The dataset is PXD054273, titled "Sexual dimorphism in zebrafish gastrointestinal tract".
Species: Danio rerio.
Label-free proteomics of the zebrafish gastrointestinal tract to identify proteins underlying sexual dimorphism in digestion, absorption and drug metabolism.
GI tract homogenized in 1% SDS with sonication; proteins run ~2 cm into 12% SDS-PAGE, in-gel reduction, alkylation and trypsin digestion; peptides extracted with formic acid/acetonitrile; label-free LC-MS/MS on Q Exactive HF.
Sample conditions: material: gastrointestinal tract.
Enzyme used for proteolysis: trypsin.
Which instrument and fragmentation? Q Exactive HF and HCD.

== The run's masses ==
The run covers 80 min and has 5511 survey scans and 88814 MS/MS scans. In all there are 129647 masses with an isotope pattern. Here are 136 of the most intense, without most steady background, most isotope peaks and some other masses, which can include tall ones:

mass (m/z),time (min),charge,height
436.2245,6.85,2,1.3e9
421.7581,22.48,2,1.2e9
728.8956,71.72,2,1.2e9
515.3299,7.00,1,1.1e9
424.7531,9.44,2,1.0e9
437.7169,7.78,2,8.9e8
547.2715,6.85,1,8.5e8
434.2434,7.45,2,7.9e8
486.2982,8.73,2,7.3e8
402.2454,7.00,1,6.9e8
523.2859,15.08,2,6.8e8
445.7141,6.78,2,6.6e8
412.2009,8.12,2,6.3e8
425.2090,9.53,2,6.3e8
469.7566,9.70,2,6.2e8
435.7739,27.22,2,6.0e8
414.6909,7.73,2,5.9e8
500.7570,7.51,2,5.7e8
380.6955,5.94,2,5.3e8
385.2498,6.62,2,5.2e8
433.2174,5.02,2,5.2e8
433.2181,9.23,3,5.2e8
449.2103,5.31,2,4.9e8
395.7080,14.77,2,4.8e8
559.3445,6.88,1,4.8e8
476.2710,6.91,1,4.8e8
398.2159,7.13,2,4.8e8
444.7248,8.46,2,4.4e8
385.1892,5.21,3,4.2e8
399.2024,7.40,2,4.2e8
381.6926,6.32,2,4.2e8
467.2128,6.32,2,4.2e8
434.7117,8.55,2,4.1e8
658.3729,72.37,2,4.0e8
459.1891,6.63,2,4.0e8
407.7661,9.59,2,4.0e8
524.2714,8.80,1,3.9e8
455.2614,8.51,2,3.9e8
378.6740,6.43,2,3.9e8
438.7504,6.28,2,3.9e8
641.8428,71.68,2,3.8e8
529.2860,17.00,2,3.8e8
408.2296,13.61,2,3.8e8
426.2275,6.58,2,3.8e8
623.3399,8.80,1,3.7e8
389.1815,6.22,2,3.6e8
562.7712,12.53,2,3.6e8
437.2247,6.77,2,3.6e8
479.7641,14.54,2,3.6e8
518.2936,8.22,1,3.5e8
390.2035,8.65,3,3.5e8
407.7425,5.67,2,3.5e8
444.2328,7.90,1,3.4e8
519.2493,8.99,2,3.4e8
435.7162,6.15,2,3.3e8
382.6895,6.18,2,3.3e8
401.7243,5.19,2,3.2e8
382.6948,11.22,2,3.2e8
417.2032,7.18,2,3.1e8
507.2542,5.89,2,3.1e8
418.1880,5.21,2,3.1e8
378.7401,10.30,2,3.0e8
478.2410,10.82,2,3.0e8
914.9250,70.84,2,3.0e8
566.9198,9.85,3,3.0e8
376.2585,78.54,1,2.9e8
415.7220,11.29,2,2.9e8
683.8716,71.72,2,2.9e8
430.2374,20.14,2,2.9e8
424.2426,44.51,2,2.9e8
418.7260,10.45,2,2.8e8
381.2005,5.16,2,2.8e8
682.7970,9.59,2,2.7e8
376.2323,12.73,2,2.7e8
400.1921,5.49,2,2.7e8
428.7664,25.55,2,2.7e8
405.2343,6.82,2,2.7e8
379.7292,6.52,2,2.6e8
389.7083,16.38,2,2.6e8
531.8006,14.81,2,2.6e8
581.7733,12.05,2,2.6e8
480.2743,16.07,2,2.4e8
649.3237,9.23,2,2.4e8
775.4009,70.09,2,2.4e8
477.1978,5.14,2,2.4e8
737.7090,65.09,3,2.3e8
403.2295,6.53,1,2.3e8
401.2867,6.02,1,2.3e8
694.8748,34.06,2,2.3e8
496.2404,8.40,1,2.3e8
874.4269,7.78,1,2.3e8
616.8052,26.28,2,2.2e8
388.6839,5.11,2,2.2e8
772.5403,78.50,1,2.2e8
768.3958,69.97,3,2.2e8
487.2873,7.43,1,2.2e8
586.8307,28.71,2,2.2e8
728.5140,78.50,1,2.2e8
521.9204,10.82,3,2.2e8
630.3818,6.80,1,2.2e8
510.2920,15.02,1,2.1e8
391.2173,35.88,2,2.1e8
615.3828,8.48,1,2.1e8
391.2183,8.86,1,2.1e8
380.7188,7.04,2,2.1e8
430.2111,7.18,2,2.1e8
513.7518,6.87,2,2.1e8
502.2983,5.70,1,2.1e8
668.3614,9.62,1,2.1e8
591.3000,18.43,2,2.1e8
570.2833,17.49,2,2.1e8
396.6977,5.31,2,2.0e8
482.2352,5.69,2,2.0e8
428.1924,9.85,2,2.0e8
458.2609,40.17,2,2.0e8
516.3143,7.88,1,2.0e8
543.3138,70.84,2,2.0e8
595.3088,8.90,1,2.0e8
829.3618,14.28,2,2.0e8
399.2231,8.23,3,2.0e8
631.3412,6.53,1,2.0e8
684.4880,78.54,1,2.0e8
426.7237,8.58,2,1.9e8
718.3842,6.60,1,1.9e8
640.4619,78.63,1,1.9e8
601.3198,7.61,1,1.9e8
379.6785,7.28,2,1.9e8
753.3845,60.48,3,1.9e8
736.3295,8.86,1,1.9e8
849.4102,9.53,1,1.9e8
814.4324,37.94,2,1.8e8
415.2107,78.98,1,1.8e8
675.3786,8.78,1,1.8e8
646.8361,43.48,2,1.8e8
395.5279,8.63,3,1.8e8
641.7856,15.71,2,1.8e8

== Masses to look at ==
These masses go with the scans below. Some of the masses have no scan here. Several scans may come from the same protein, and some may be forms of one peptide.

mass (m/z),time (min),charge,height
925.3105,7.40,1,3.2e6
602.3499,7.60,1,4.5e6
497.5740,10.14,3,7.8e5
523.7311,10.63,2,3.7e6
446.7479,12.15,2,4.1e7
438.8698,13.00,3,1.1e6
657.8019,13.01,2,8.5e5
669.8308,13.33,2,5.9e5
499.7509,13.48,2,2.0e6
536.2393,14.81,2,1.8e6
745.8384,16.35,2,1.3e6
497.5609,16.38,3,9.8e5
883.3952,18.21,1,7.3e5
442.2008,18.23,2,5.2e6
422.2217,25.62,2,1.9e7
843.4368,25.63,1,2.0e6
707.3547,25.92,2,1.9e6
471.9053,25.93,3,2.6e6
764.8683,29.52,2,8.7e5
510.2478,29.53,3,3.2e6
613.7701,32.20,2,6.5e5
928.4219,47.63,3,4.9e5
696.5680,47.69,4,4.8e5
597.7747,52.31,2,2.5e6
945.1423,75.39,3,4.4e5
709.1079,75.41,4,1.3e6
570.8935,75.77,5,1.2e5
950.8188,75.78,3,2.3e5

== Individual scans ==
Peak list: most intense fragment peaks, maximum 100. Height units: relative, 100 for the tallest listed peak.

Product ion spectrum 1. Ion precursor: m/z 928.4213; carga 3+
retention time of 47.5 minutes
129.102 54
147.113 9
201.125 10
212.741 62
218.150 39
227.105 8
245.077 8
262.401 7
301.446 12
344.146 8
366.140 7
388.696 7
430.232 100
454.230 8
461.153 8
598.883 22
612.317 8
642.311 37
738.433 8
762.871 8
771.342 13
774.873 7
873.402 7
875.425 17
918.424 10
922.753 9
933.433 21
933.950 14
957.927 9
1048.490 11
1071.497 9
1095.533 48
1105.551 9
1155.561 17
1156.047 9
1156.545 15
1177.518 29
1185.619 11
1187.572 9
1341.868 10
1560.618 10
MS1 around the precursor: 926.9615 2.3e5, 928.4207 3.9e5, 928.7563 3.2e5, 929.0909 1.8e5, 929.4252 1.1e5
Peaks accounted for:
ion	m/z
y1 +K	147.113
y2 +A	218.150
y4 +PD	430.232
y6 +PD	642.311
y10	1095.533
y11(2+) +K	612.317
y13(2+) +WD	762.871
y16(2+) +PED	933.433
y20(2+)	1156.047
b3 +IDD	344.146
b13	1560.618
b16(2+) +KPE	957.927
b18(2+) +NI	1071.497
b20(2+) +PD	1177.518
y1-H2O	129.102
a2	201.125
parent-NH3(3+)	922.753
int(PE)	227.105
int(DE)	245.077
int(PENI)	454.230
int(DDET)	461.153
y20(2+) 13C	1156.545
Top candidate: IDDETDTKPEDWDKPENIPDPDAK
Est. probability: 90%
Other candidates: -
Source protein: a variant or close relative of Calreticulin (calr3a, Q6PE26)

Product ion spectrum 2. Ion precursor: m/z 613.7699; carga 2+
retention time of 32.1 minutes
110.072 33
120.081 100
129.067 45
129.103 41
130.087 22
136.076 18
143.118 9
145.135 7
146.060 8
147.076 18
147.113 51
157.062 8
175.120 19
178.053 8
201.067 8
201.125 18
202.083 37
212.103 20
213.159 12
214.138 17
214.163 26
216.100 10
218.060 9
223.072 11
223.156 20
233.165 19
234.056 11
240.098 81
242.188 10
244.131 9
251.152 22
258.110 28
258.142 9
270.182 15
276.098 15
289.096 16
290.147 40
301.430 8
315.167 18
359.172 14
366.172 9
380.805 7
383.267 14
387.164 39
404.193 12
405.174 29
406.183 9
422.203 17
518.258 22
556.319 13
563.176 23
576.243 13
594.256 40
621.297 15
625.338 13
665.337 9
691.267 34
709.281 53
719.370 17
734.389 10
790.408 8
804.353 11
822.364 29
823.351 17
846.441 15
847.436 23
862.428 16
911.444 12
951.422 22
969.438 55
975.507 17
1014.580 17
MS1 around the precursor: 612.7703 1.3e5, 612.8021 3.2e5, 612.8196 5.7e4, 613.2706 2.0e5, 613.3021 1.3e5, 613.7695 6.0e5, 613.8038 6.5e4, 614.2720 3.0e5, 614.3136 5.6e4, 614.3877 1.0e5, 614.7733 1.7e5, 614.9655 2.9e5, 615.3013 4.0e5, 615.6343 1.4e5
Peaks accounted for:
ion	m/z
y1 +K	147.113
y3 +GW[Dioxidation]	422.203
y5 +GD	594.256
y6 +D	709.281
y7 +L	822.364
y8 +F	969.438
b2 +EQ	258.110
b3 +F	405.174
b4 +L	518.258
y1-H2O	129.103
y1-NH3	130.087
y3-H2O	404.193
y5-H2O	576.243
y6-H2O	691.267
y7-H2O	804.353
y8-H2O	951.422
b2-H2O	240.098
b3-H2O	387.164
int(GW[Dioxidation])	276.098
imm(F)	120.081
Top candidate: EQFLDGDGW[Dioxidation]K
Est. probability: 90%
Other candidates: -
Source protein: Calreticulin (calr3a, Q6PE26)

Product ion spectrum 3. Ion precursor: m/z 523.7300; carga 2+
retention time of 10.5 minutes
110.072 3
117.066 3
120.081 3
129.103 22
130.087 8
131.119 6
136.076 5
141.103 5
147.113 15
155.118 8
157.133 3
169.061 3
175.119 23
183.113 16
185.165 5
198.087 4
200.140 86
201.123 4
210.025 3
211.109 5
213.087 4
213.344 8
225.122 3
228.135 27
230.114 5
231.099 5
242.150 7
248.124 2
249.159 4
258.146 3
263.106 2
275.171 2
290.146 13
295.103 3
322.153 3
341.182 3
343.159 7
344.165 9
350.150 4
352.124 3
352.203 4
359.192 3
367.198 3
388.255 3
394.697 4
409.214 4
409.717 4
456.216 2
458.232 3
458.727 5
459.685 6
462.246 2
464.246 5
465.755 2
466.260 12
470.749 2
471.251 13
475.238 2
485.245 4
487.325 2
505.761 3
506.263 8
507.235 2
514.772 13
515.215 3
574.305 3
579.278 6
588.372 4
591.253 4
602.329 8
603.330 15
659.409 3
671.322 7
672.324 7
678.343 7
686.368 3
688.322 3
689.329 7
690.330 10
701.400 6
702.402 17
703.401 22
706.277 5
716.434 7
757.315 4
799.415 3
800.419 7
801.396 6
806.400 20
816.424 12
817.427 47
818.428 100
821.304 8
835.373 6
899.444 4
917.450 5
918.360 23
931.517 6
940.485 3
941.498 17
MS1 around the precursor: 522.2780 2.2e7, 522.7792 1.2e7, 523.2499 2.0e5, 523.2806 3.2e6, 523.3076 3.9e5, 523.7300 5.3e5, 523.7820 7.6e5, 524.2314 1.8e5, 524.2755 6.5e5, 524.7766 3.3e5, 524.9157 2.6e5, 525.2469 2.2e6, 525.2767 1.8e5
Peaks accounted for:
ion	m/z
y1 +R	175.119
y2 +D	290.146
y4 +WD	591.253
y5 +D	706.277
y6 +D	821.304
y7 +P	918.360
y7(2+)	459.685
b3 +KPD	341.182
b6 +DWD	757.315
parent-NH3(2+)	515.215
Top candidate: KPDDWDDR
Est. probability: 90%
Other candidates: -
Source protein: Calreticulin (calr3a, Q6PE26)
Probable co-eluting peptide: NLDVSRPDK, 2+, precursor 522.28. Ions: y1 147.113, b2 228.135, b3 343.159, y3 359.192, y5 602.329, y6 701.400, y7 816.424

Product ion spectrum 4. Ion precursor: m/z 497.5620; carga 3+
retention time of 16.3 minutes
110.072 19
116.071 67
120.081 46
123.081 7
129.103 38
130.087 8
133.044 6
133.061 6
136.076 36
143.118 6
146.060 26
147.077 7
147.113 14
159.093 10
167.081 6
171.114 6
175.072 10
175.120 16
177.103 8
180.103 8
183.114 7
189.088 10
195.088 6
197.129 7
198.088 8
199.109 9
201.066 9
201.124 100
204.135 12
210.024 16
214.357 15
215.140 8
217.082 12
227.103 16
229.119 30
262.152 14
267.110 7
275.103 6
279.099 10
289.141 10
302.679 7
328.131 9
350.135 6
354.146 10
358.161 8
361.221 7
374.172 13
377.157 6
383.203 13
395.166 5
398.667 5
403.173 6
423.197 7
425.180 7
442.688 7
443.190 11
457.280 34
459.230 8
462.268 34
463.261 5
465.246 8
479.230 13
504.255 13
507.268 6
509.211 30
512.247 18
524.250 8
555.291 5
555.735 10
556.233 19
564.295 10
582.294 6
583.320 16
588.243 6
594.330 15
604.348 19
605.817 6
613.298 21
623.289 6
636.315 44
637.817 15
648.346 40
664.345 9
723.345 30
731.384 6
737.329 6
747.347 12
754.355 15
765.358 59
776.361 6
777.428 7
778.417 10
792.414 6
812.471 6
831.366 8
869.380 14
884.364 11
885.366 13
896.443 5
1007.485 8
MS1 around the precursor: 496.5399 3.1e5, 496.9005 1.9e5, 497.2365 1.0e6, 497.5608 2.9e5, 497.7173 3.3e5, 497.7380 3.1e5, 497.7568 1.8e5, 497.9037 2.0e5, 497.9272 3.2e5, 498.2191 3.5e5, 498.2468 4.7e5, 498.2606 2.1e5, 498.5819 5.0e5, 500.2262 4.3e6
Peaks accounted for:
ion	m/z
y1 +K	147.113
y6	594.330
y7 +C[Carbamidomethyl]	754.355
y8 +D	869.380
b2 +HE	267.110
b3 +Q	395.166
b3(2+)	198.088
b4 +N	509.211
b6 +ID	737.329
y1-H2O	129.103
y1-NH3	130.087
y4-H2O	462.268
y4-NH3	463.261
b3-H2O	377.157
imm(H)	110.072
imm(C(cam))	133.044
imm(Y)	136.076
Top candidate: HEQNIDC[Carbamidomethyl]GGGYIK
Est. probability: 90%
Other candidates: -
Source protein: a variant or close relative of Calreticulin (calr3a, Q6PE26)

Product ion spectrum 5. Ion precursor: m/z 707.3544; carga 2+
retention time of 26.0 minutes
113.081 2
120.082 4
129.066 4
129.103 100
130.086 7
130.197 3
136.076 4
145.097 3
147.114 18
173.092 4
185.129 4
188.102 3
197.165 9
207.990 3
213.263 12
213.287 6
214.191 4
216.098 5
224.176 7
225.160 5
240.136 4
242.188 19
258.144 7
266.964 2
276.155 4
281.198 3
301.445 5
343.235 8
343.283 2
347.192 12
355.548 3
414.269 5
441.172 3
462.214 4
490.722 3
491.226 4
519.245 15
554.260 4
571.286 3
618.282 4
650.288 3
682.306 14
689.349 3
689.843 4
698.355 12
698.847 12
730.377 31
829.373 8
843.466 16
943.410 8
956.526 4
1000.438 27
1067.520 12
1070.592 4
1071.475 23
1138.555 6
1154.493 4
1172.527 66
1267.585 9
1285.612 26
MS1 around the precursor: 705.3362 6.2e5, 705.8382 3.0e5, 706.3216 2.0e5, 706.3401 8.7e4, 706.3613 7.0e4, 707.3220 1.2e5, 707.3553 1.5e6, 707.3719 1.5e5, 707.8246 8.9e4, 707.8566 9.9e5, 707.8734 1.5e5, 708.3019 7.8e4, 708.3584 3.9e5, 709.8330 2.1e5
Peaks accounted for:
ion	m/z
y1 +K	147.114
y2 +E	276.155
y3 +A	347.192
y4 +D	462.214
y5 +G	519.245
y6 +Y	682.306
y7 +F	829.373
y8 +N	943.410
y9 +G	1000.438
y10 +A	1071.475
y11 +T	1172.527
y12 +L	1285.612
b2 +KL	242.188
b3 +T	343.235
b4 +A	414.269
b10	1067.520
b11 +A	1138.555
b12 +E	1267.585
y1-H2O	129.103
y1-NH3	130.086
y2-H2O	258.144
y11-H2O	1154.493
b2-H2O	224.176
b2-NH3	225.160
a2	214.191
parent-H2O(2+)	698.355
parent-NH3(2+)	698.847
int(AG)	129.066
int(TA-CO)	145.097
int(TA)	173.092
imm(F)	120.082
imm(Y)	136.076
Top candidate: KLTAGNFYGDAEK
Est. probability: 99%
Other candidates: -
Source protein: a variant or close relative of Calreticulin (calr3a, Q6PE26)

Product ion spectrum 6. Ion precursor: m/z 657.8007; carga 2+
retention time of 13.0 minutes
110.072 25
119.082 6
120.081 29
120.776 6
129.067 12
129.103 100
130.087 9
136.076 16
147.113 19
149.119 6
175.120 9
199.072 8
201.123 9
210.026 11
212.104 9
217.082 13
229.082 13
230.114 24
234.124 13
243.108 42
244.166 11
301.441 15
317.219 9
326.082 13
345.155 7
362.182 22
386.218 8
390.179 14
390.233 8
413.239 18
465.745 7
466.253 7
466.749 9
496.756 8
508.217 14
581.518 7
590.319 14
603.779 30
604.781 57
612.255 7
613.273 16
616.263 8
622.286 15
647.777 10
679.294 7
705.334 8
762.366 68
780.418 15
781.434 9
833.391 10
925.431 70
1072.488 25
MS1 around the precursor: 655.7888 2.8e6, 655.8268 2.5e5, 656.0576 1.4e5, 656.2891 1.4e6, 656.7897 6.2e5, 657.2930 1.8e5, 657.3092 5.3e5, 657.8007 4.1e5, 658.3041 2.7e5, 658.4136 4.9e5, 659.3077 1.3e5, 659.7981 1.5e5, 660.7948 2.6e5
Peaks accounted for:
ion	m/z
y1 +K	147.113
y3 +KD	390.233
y5 +AE	590.319
y6 +D	705.334
y7 +G	762.366
y8 +Y	925.431
y9 +F	1072.488
y11(2+) +GN	622.286
b2 +AG	129.067
b3 +N	243.108
b4 +F	390.179
y1-H2O	129.103
y1-NH3	130.087
y11-H2O(2+)	613.273
a4	362.182
imm(F)	120.081
imm(Y)	136.076
Top candidate: AGNFYGDAEKDK
Est. probability: 99%
Other candidates: -
Source protein: a variant or close relative of Calreticulin (calr3a, Q6PE26)

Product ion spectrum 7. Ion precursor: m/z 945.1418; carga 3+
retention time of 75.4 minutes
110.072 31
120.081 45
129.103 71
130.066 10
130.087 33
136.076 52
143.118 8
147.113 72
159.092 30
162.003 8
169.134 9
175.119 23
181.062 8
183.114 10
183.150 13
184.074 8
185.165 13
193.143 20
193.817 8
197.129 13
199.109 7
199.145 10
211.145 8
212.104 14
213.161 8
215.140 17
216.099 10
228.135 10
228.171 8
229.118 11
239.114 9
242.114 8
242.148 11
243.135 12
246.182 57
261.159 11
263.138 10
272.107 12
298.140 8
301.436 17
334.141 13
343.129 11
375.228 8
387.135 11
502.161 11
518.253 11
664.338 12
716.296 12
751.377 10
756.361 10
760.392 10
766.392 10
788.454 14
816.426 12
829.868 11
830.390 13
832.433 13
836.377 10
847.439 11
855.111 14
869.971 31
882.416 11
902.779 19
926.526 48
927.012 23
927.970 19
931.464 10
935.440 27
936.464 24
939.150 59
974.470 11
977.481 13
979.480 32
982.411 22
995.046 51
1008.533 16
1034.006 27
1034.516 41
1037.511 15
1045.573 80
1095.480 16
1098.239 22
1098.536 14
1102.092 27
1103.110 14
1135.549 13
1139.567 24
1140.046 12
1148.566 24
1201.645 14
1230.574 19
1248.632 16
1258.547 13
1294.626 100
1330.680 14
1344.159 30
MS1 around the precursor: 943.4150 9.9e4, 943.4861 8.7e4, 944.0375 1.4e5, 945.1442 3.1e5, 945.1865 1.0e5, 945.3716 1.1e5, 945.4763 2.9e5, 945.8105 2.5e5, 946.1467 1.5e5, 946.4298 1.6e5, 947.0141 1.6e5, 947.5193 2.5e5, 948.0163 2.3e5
Peaks accounted for:
ion	m/z
y1 +K	147.113
y2 +V	246.182
y3 +E	375.228
y7	882.416
y8 +P	979.480
y13(2+)	788.454
y14(2+) +Y	869.971
y15(2+) +L	926.526
y16(2+) +H	995.046
y17(2+) +T	1045.573
b2 +C[Pyro-carbamidomethyl]K	272.107
b3 +D	387.135
b4 +D	502.161
b8	982.411
b9 +L	1095.480
b10 +Y	1258.547
b15(2+)	927.970
b17(2+) +PD	1034.006
b19(2+) +QT	1148.566
b21(2+) +YE	1294.626
b22(2+) +V	1344.159
y1-H2O	129.103
y1-NH3	130.087
y2-H2O	228.171
b19-H2O(2+)	1139.567
b19-NH3(2+)	1140.046
parent-H2O(3+)	939.150
int(LT-H2O)	197.129
int(LT)	215.140
int(EV)	229.118
int(TH)	239.114
int(EL)	243.135
imm(H)	110.072
imm(Y)	136.076
b17(2+) 13C	1034.516
Top candidate: C[Pyro-carbamidomethyl]KDDELTHLYTLILRPDQTYEVK
Est. probability: 75%
Other candidates: -
Source protein: Calreticulin (calr3a, Q6PE26), if the peptide is right

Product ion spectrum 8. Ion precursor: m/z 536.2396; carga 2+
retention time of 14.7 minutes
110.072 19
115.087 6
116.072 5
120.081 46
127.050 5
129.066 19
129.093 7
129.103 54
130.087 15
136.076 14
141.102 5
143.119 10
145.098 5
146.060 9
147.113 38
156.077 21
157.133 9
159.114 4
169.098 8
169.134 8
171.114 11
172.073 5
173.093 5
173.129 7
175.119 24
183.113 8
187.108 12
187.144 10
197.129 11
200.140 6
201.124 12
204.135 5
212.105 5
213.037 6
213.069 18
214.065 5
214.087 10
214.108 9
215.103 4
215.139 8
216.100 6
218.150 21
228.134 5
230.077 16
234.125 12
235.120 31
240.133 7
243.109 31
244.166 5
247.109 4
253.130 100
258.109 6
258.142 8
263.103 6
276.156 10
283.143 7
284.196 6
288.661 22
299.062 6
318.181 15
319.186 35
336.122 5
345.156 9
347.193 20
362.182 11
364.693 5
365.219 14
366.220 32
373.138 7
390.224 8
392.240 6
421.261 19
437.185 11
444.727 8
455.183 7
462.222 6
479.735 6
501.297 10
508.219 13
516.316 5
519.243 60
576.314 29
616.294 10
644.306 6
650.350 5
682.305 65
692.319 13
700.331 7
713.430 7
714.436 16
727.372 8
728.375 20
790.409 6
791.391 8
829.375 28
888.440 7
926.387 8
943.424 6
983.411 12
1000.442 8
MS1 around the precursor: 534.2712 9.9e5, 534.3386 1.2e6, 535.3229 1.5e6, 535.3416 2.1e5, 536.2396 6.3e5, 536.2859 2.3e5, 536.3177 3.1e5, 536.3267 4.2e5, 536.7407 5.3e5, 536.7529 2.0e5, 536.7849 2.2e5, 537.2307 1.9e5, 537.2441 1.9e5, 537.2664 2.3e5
Compared with scan 6, the neutral mass is about 243.12 Da lighter. Recurring here: that scan's b2, b3 and y1. Shifted by that mass: that scan's y5 to 347.193 (y3 here), y6 to 462.222 (y4 here), y7 to 519.243 (y5 here), y8 to 682.305 (y6 here), y9 to 829.375 (y7 here).
Peaks accounted for:
ion	m/z
y1 +K	147.113
y2 +E	276.156
y3 +A	347.193
y4 +D	462.222
y5 +G	519.243
y6 +Y	682.305
y7 +F	829.375
y8 +N	943.424
y9 +G	1000.442
b2 +AG	129.066
b3 +N	243.109
y1-H2O	129.103
y1-NH3	130.087
y8-NH3	926.387
y9-NH3	983.411
int(YGD)	336.122
int(GDAE)	373.138
imm(F)	120.081
imm(Y)	136.076
Top candidate: AGNFYGDAEK
Est. probability: 99%
Other candidates: -
Source protein: a variant or close relative of Calreticulin (calr3a, Q6PE26)

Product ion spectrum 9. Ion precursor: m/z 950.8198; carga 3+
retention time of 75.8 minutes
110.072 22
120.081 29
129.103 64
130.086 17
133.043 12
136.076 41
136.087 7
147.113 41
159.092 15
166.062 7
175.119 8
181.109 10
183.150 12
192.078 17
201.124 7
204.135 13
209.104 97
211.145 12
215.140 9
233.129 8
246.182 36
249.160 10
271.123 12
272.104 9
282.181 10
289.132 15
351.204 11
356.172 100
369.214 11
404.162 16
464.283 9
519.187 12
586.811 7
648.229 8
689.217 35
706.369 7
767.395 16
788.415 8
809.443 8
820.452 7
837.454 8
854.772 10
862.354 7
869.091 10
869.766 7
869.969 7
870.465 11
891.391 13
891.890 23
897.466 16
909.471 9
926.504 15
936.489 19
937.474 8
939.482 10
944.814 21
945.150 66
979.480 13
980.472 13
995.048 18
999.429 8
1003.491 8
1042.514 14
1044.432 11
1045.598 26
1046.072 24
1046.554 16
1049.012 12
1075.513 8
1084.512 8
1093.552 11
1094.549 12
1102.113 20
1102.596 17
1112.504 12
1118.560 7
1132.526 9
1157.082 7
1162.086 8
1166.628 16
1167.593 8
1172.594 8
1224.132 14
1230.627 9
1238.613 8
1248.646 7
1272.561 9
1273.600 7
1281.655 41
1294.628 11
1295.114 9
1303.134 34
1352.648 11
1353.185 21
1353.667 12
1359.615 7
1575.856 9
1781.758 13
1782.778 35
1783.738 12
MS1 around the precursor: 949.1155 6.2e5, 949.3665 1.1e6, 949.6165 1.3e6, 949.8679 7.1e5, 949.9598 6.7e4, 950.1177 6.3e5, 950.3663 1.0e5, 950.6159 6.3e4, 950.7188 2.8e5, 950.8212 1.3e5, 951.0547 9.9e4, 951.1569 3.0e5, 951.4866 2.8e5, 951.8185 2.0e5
Peaks accounted for:
ion	m/z
y1 +K	147.113
y2 +V	246.182
y6	767.395
y8 +PD	979.480
y10 +LR	1248.646
y13 +TLI	1575.856
y14(2+) +Y	869.969
y15(2+) +L	926.504
y16(2+) +H	995.048
y18(2+) +LT	1102.113
y19(2+) +E	1166.628
y20(2+) +D	1224.132
y21(2+) +D	1281.655
y21(3+)	854.772
b2 +C[Carbamidomethyl]K	289.132
b3 +D	404.162
b4 +D	519.187
b5 +E	648.229
b7 +LT	862.354
b8 +H	999.429
b9 +L	1112.504
b15(2+)	936.489
b17(2+) +PD	1042.514
b19(2+) +QT	1157.082
b20(2+) +Y	1238.613
b21(2+) +E	1303.134
b22(2+) +V	1352.648
y1-H2O	129.103
y1-NH3	130.086
y9-NH3	1118.560
y10-H2O	1230.627
b2-H2O	271.123
b2-NH3	272.104
b11-NH3	1359.615
b21-NH3(2+)	1294.628
a1	133.043
a9	1084.512
parent-H2O(3+)	944.814
parent-NH3(3+)	945.150
int(LT)	215.140
imm(H)	110.072
imm(Y)	136.076
y14(2+) 13C	870.465
Top candidate: C[Carbamidomethyl]KDDELTHLYTLILRPDQTYEVK
Est. probability: 99%
Other candidates: -
Source protein: Calreticulin (calr3a, Q6PE26)

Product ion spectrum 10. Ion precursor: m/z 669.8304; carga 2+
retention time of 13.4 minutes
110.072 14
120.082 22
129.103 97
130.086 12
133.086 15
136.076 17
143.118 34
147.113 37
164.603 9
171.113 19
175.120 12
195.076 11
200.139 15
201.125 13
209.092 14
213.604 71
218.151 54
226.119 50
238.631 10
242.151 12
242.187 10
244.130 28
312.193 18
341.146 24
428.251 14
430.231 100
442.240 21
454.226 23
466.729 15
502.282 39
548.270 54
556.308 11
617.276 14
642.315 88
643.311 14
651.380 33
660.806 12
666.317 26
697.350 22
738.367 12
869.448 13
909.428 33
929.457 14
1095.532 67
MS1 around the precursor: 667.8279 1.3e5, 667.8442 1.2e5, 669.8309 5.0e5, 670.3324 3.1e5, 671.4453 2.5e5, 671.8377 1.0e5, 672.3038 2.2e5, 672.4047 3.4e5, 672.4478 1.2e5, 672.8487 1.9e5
Against scan 1, the neutral mass is about 1444.60 Da lighter. Shared peaks include that scan's y1, y2, y4, y6 and y10.
Peaks accounted for:
ion	m/z
y1 +K	147.113
y2 +A	218.151
y4 +PD	430.231
y6 +PD	642.315
y8 +NI	869.448
y10 +PE	1095.532
y10(2+)	548.270
b2 +DK	244.130
b6	697.350
b8 +PD	909.428
y1-H2O	129.103
y1-NH3	130.086
y2-H2O	200.139
y2-NH3	201.125
y7-NH3	738.367
b2-H2O	226.119
int(PEN)	341.146
Top candidate: DKPENIPDPDAK
Est. probability: 99%
Other candidates: -
Source protein: Calreticulin (calr3a, Q6PE26)

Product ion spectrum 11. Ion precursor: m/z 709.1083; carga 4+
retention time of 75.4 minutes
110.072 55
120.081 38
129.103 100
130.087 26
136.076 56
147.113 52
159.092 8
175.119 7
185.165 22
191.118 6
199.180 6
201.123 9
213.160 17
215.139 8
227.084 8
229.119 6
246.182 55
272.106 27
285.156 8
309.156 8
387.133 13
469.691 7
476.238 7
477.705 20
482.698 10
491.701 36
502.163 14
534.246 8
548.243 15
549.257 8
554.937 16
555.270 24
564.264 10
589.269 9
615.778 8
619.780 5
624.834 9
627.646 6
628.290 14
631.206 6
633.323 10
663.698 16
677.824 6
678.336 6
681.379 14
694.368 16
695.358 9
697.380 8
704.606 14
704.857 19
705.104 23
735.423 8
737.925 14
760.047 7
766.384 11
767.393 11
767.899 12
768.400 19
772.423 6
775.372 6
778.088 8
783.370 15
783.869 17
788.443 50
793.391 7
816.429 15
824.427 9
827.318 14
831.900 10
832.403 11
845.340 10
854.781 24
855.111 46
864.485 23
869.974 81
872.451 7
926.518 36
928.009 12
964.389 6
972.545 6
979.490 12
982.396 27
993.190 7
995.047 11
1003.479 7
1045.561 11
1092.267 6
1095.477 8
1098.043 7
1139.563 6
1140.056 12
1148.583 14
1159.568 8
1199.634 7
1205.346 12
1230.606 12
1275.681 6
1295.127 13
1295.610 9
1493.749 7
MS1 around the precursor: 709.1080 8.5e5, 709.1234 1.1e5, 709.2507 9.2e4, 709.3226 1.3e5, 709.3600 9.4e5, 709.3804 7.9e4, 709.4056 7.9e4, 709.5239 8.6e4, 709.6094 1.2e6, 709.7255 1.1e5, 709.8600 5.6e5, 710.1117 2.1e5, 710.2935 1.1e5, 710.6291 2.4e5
Compared with scan 9, this peptide measures about 17.03 Da lighter. Shared peaks include that scan's y1, y2, y6, y8, y14(2+), y15(2+), y16(2+) and y21(3+). Shifted by that mass: scan 9's b2 to 272.106, b3 to 387.133, b4 to 502.163, b5 to 631.206, b7 to 845.340.
Peaks accounted for:
ion	m/z
y1 +K	147.113
y2 +V	246.182
y6	767.393
y8 +PD	979.490
y10(2+) +LR	624.834
y11(2+) +I	681.379
y12(2+) +L	737.925
y13(2+) +T	788.443
y14(2+) +Y	869.974
y15(2+) +L	926.518
y16(2+) +H	995.047
y16(3+)	663.698
y17(2+) +T	1045.561
y17(3+)	697.380
y19(3+) +EL	778.088
y20(3+) +D	816.429
y21(3+) +D	854.781
b2 +C[Pyro-carbamidomethyl]K	272.106
b3 +D	387.133
b4 +D	502.163
b5 +E	631.206
b7 +LT	845.340
b8 +H	982.396
b8(2+)	491.701
b9 +L	1095.477
b9(2+)	548.243
b13(2+)	793.391
b18(2+)	1098.043
b19(2+) +T	1148.583
y1-H2O	129.103
y1-NH3	130.087
b7-H2O	827.318
b8-H2O	964.389
b8-H2O(2+)	482.698
b19-H2O(2+)	1139.563
b19-NH3(2+)	1140.056
parent-H2O(4+)	704.606
parent-NH3(4+)	704.857
int(EV-CO)	201.123
int(LT)	215.139
int(EV)	229.119
imm(H)	110.072
imm(Y)	136.076
parent-NH3(4+) 13C	705.104
y21(3+) 13C	855.111
Top candidate: C[Pyro-carbamidomethyl]KDDELTHLYTLILRPDQTYEVK
Est. probability: 75%
Other candidates: -
Source protein: Calreticulin (calr3a, Q6PE26), if the peptide is right

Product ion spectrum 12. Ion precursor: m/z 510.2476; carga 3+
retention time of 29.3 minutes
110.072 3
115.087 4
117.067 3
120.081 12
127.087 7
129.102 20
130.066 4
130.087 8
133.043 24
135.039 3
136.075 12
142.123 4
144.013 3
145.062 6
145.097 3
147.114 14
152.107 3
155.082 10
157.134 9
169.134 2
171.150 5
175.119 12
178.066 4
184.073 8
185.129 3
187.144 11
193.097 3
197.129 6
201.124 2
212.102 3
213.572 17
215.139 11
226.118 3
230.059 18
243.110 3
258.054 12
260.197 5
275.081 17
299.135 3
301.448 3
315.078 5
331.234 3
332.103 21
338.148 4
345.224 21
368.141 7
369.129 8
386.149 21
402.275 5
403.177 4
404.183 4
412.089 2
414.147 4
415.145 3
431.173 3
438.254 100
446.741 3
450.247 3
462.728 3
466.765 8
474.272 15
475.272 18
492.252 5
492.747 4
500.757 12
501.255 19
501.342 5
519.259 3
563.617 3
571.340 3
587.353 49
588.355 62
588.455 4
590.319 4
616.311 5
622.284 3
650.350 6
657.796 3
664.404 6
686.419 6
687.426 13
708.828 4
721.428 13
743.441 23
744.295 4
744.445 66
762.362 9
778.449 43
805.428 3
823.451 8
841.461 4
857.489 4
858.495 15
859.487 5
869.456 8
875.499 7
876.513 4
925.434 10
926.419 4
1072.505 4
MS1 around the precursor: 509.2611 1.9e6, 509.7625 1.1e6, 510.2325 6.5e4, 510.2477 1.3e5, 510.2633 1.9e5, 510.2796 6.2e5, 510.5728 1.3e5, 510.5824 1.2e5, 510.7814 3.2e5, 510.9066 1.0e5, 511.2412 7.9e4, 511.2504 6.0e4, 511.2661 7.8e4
Against scan 6, the neutral mass is about 214.13 Da heavier. Shared peaks include that scan's y1, y5, y7, y8, y9 and y11(2+).
Peaks accounted for:
ion	m/z
y1 +K	147.114
y5	590.319
y7 +GD	762.362
y8 +Y	925.434
y9 +F	1072.505
y11(2+) +GN	622.284
y12(2+) +A	657.796
b2 +LT	215.139
y1-H2O	129.102
y1-NH3	130.087
b2-H2O	197.129
a2	187.144
imm(F)	120.081
imm(Y)	136.075
Top candidate: LTAGNFYGDAEKDK
Est. probability: 90%
Other candidates: -
Source protein: a variant or close relative of Calreticulin (calr3a, Q6PE26)
Probable co-eluting peptide: C[Carbamidomethyl]NGVLEGIR, 2+, precursor 509.26. Ions: y1 175.119, b2 275.081, b3 332.103, y3 345.224, b4 431.173, y4 474.272, y5 587.353, y6 686.419, y7 743.441, y8 857.489

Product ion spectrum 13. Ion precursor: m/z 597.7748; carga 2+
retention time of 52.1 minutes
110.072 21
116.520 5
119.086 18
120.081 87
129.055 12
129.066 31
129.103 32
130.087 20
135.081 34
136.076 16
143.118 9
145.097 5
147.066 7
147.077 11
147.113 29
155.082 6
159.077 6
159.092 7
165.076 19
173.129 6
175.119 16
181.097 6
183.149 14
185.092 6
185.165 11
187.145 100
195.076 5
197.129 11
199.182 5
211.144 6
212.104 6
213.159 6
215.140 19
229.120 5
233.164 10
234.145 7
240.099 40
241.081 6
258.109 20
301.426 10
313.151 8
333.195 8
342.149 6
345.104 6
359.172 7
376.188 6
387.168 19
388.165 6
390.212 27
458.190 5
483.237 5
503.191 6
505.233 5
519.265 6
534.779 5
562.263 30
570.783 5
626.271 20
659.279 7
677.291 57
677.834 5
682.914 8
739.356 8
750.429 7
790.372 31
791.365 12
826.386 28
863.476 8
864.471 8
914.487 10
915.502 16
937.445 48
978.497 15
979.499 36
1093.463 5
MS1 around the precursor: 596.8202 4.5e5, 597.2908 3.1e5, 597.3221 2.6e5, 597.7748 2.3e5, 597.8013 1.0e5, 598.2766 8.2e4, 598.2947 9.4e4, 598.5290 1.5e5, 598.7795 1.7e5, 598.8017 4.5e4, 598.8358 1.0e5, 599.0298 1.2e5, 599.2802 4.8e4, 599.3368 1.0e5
Against scan 2, the neutral mass is about 31.99 Da lighter. Recurring here: scan 2's b2 and y1. Shifted by that mass: that scan's y3 to 390.212, y5 to 562.263, y6 to 677.291, y7 to 790.372, y8 to 937.445.
Peaks accounted for:
ion	m/z
y1 +K	147.113
y2 +W	333.195
y3 +G	390.212
y5 +GD	562.263
y6 +D	677.291
y7 +L	790.372
y8 +F	937.445
b2 +EQ	258.109
y1-H2O	129.103
y1-NH3	130.087
y6-H2O	659.279
b2-H2O	240.099
b2-NH3	241.081
b3-H2O	387.168
int(DGDG)	345.104
int(FLD)	376.188
imm(F)	120.081
imm(W)	159.092
Top candidate: EQFLDGDGWK
Est. probability: 99%
Other candidates: -
Source protein: Calreticulin (calr3a, Q6PE26)

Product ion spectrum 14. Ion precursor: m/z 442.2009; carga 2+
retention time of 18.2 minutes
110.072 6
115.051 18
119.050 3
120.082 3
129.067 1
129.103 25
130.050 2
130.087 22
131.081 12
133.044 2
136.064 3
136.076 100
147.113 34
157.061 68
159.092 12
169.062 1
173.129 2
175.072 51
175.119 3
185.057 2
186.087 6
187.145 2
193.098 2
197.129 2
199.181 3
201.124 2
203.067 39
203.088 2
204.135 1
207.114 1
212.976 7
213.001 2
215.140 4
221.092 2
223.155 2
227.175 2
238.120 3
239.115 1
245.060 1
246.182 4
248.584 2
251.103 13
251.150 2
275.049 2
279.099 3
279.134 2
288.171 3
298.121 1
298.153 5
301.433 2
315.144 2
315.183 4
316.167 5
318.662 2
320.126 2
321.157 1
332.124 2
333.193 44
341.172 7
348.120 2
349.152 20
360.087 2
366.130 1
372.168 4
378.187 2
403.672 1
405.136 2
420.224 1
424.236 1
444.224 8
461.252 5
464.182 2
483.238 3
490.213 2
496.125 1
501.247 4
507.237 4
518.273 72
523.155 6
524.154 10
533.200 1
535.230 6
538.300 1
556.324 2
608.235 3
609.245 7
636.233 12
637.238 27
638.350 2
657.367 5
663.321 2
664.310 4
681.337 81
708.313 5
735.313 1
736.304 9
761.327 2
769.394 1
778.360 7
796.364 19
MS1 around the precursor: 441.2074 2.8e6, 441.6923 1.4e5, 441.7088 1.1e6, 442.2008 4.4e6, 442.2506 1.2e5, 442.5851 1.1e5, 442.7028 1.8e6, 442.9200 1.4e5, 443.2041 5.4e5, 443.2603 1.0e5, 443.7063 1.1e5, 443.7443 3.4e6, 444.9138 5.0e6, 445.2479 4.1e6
Peaks accounted for:
ion	m/z
y1 +K	147.113
y2 +W	333.193
y3 +Q	461.252
y4 +G	518.273
y5 +Y	681.337
y5(2+)	341.172
y6 +D	796.364
b2 +SD	203.067
b3 +Y	366.130
y1-H2O	129.103
y1-NH3	130.087
y2-H2O	315.183
y2-NH3	316.167
y3-NH3	444.224
y4-NH3	501.247
y5-NH3	664.310
y6-H2O	778.360
b2-H2O	185.057
b3-H2O	348.120
b5-H2O	533.200
a2	175.072
int(GQ)	186.087
int(YG-CO)	193.098
int(YG)	221.092
int(DY-CO)	251.103
int(DY)	279.099
int(QW)	315.144
int(YGQ)	349.152
int(GQW)	372.168
int(DYGQ)	464.182
int(YGQW)	535.230
imm(Y)	136.076
imm(W)	159.092
Top candidate: SDYGQWK
Est. probability: 99%
Other candidates: -
Source protein: Calreticulin (calr3a, Q6PE26)

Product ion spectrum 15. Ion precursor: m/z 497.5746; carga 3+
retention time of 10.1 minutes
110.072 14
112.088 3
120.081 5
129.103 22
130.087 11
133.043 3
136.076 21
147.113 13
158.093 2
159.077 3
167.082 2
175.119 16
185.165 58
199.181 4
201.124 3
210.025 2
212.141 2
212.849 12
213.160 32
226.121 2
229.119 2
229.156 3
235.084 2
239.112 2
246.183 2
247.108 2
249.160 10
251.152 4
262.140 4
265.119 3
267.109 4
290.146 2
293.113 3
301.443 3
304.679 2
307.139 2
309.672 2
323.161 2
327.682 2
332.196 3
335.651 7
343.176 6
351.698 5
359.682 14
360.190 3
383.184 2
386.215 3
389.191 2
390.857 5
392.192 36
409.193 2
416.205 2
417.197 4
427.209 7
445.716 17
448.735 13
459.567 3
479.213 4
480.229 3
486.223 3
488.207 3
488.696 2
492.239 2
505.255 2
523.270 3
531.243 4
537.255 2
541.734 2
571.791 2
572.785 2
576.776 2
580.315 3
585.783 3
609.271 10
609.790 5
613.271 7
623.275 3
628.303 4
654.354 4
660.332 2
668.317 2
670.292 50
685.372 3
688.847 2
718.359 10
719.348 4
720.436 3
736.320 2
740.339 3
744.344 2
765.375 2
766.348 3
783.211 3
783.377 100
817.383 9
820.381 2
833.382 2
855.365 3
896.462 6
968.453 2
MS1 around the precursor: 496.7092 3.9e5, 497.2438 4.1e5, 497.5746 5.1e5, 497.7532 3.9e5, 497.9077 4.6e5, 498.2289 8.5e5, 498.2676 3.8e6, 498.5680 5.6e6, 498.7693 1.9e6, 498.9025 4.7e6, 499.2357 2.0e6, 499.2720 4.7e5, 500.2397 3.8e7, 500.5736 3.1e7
Peaks accounted for:
ion	m/z
y1 +K	147.113
y2 +V	246.183
y6	580.315
y7 +C[Carbamidomethyl]	740.339
y8 +D	855.365
y9 +I	968.453
b2 +HE	267.109
b4 +QK	523.270
b4(2+)	262.140
b10(2+)	541.734
b11(2+) +Y	623.275
y1-H2O	129.103
y1-NH3	130.087
y2-NH3	229.156
y12-H2O(2+)	668.317
b4-H2O	505.255
b5-H2O(2+)	309.672
a2	239.112
imm(H)	110.072
imm(C(cam))	133.043
imm(Y)	136.076
Top candidate: HEQKIDC[Carbamidomethyl]GGGYVK
Est. probability: 90%
Other candidates: -
Source protein: Calreticulin (calr3a, Q6PE26)

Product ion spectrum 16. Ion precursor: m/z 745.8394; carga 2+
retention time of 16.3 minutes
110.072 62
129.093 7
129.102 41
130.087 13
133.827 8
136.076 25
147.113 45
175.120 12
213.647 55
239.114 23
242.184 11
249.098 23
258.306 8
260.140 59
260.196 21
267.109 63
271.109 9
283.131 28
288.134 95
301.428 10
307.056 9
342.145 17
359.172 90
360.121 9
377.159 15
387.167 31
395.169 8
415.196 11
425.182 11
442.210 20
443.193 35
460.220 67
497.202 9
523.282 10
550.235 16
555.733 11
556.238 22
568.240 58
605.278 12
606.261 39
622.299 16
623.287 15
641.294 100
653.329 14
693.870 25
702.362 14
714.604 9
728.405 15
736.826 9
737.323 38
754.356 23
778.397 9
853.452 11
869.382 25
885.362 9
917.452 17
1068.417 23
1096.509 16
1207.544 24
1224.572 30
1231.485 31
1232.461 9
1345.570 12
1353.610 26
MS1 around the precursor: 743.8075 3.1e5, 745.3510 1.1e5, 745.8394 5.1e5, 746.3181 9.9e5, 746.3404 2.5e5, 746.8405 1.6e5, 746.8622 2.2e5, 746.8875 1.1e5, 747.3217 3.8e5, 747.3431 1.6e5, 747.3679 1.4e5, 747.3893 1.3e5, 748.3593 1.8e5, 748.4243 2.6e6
Same neutral mass as scan 4, in a different charge state and at about the same time. Shared peaks include scan 4's b2, b3, b6, y1, y7 and y8.
Peaks accounted for:
ion	m/z
y1 +K	147.113
y2 +I	260.196
y7	754.356
y8 +D	869.382
y10 +NI	1096.509
y11 +Q	1224.572
y12 +E	1353.610
b2 +HE	267.109
b3 +Q	395.169
b5 +NI	622.299
b6 +D	737.323
b10	1068.417
b11 +Y	1231.485
y1-H2O	129.102
y1-NH3	130.087
y2-H2O	242.184
y11-NH3	1207.544
b2-H2O	249.098
b3-H2O	377.159
b9-H2O(2+)	497.202
a2	239.114
imm(H)	110.072
imm(Y)	136.076
Top candidate: HEQNIDC[Carbamidomethyl]GGGYIK
Est. probability: 99%
Other candidates: -
Source protein: a variant or close relative of Calreticulin (calr3a, Q6PE26)

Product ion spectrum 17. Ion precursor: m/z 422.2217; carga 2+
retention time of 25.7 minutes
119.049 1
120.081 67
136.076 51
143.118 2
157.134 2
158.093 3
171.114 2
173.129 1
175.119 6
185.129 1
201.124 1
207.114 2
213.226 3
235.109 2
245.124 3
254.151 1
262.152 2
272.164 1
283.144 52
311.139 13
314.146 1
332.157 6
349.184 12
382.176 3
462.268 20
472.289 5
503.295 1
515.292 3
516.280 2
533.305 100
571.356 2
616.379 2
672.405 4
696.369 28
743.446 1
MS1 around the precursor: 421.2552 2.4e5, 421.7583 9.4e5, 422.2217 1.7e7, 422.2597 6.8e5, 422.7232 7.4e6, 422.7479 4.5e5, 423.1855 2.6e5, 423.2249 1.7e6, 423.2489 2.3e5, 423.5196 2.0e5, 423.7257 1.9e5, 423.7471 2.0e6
Peaks accounted for:
ion	m/z
y1 +R	175.119
y2 +S	262.152
y3 +S	349.184
y4 +L	462.268
y5 +A	533.305
y6 +Y	696.369
b2 +FY	311.139
b3 +A	382.176
y1-NH3	158.093
y2-NH3	245.124
y3-NH3	332.157
y5-H2O	515.292
y5-NH3	516.280
a2	283.144
int(AL-CO)	157.134
int(LS-CO)	173.129
int(AL)	185.129
int(LS)	201.124
int(YA-CO)	207.114
int(YA)	235.109
imm(F)	120.081
imm(Y)	136.076
Top candidate: FYALSSR
Est. probability: 99%
Other candidates: -
Source protein: Calreticulin (calr3a, Q6PE26)

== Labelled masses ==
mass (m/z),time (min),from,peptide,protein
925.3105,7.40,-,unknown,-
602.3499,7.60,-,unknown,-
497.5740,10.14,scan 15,HEQKIDC[Carbamidomethyl]GGGYVK,calr3a
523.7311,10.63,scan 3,KPDDWDDR,calr3a
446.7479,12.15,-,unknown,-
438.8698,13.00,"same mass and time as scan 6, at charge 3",AGNFYGDAEKDK,a variant or close relative of calr3a
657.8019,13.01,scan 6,AGNFYGDAEKDK,a variant or close relative of calr3a
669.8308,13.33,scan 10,DKPENIPDPDAK,calr3a
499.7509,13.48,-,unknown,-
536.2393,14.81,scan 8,AGNFYGDAEK,a variant or close relative of calr3a
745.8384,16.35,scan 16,HEQNIDC[Carbamidomethyl]GGGYIK,a variant or close relative of calr3a
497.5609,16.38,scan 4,HEQNIDC[Carbamidomethyl]GGGYIK,a variant or close relative of calr3a
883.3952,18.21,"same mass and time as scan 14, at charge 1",SDYGQWK,calr3a
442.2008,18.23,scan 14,SDYGQWK,calr3a
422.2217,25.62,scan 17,FYALSSR,calr3a
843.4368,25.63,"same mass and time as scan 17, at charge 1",FYALSSR,calr3a
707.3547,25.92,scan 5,KLTAGNFYGDAEK,a variant or close relative of calr3a
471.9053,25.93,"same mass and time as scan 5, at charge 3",KLTAGNFYGDAEK,a variant or close relative of calr3a
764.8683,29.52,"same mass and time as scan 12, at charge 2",LTAGNFYGDAEKDK,a variant or close relative of calr3a
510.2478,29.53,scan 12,LTAGNFYGDAEKDK,a variant or close relative of calr3a
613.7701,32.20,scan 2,EQFLDGDGW[Dioxidation]K,calr3a
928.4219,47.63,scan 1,IDDETDTKPEDWDKPENIPDPDAK,a variant or close relative of calr3a
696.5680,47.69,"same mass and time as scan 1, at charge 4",IDDETDTKPEDWDKPENIPDPDAK,a variant or close relative of calr3a
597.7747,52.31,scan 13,EQFLDGDGWK,calr3a
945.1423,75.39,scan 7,C[Pyro-carbamidomethyl]KDDELTHLYTLILRPDQTYEVK (uncertain),"calr3a, if the peptide is right"
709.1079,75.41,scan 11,C[Pyro-carbamidomethyl]KDDELTHLYTLILRPDQTYEVK (uncertain),"calr3a, if the peptide is right"
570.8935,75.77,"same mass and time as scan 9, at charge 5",C[Carbamidomethyl]KDDELTHLYTLILRPDQTYEVK,calr3a
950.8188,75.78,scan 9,C[Carbamidomethyl]KDDELTHLYTLILRPDQTYEVK,calr3a

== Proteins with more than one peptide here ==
- Scans 1, 2, 3, 4, 5, 6, 8, 9, 10, 12, 13, 14, 15, 16 and 17: 13 peptides of Calreticulin (calr3a, Q6PE26) or of its close relatives. Scans 7 and 11 may belong here too.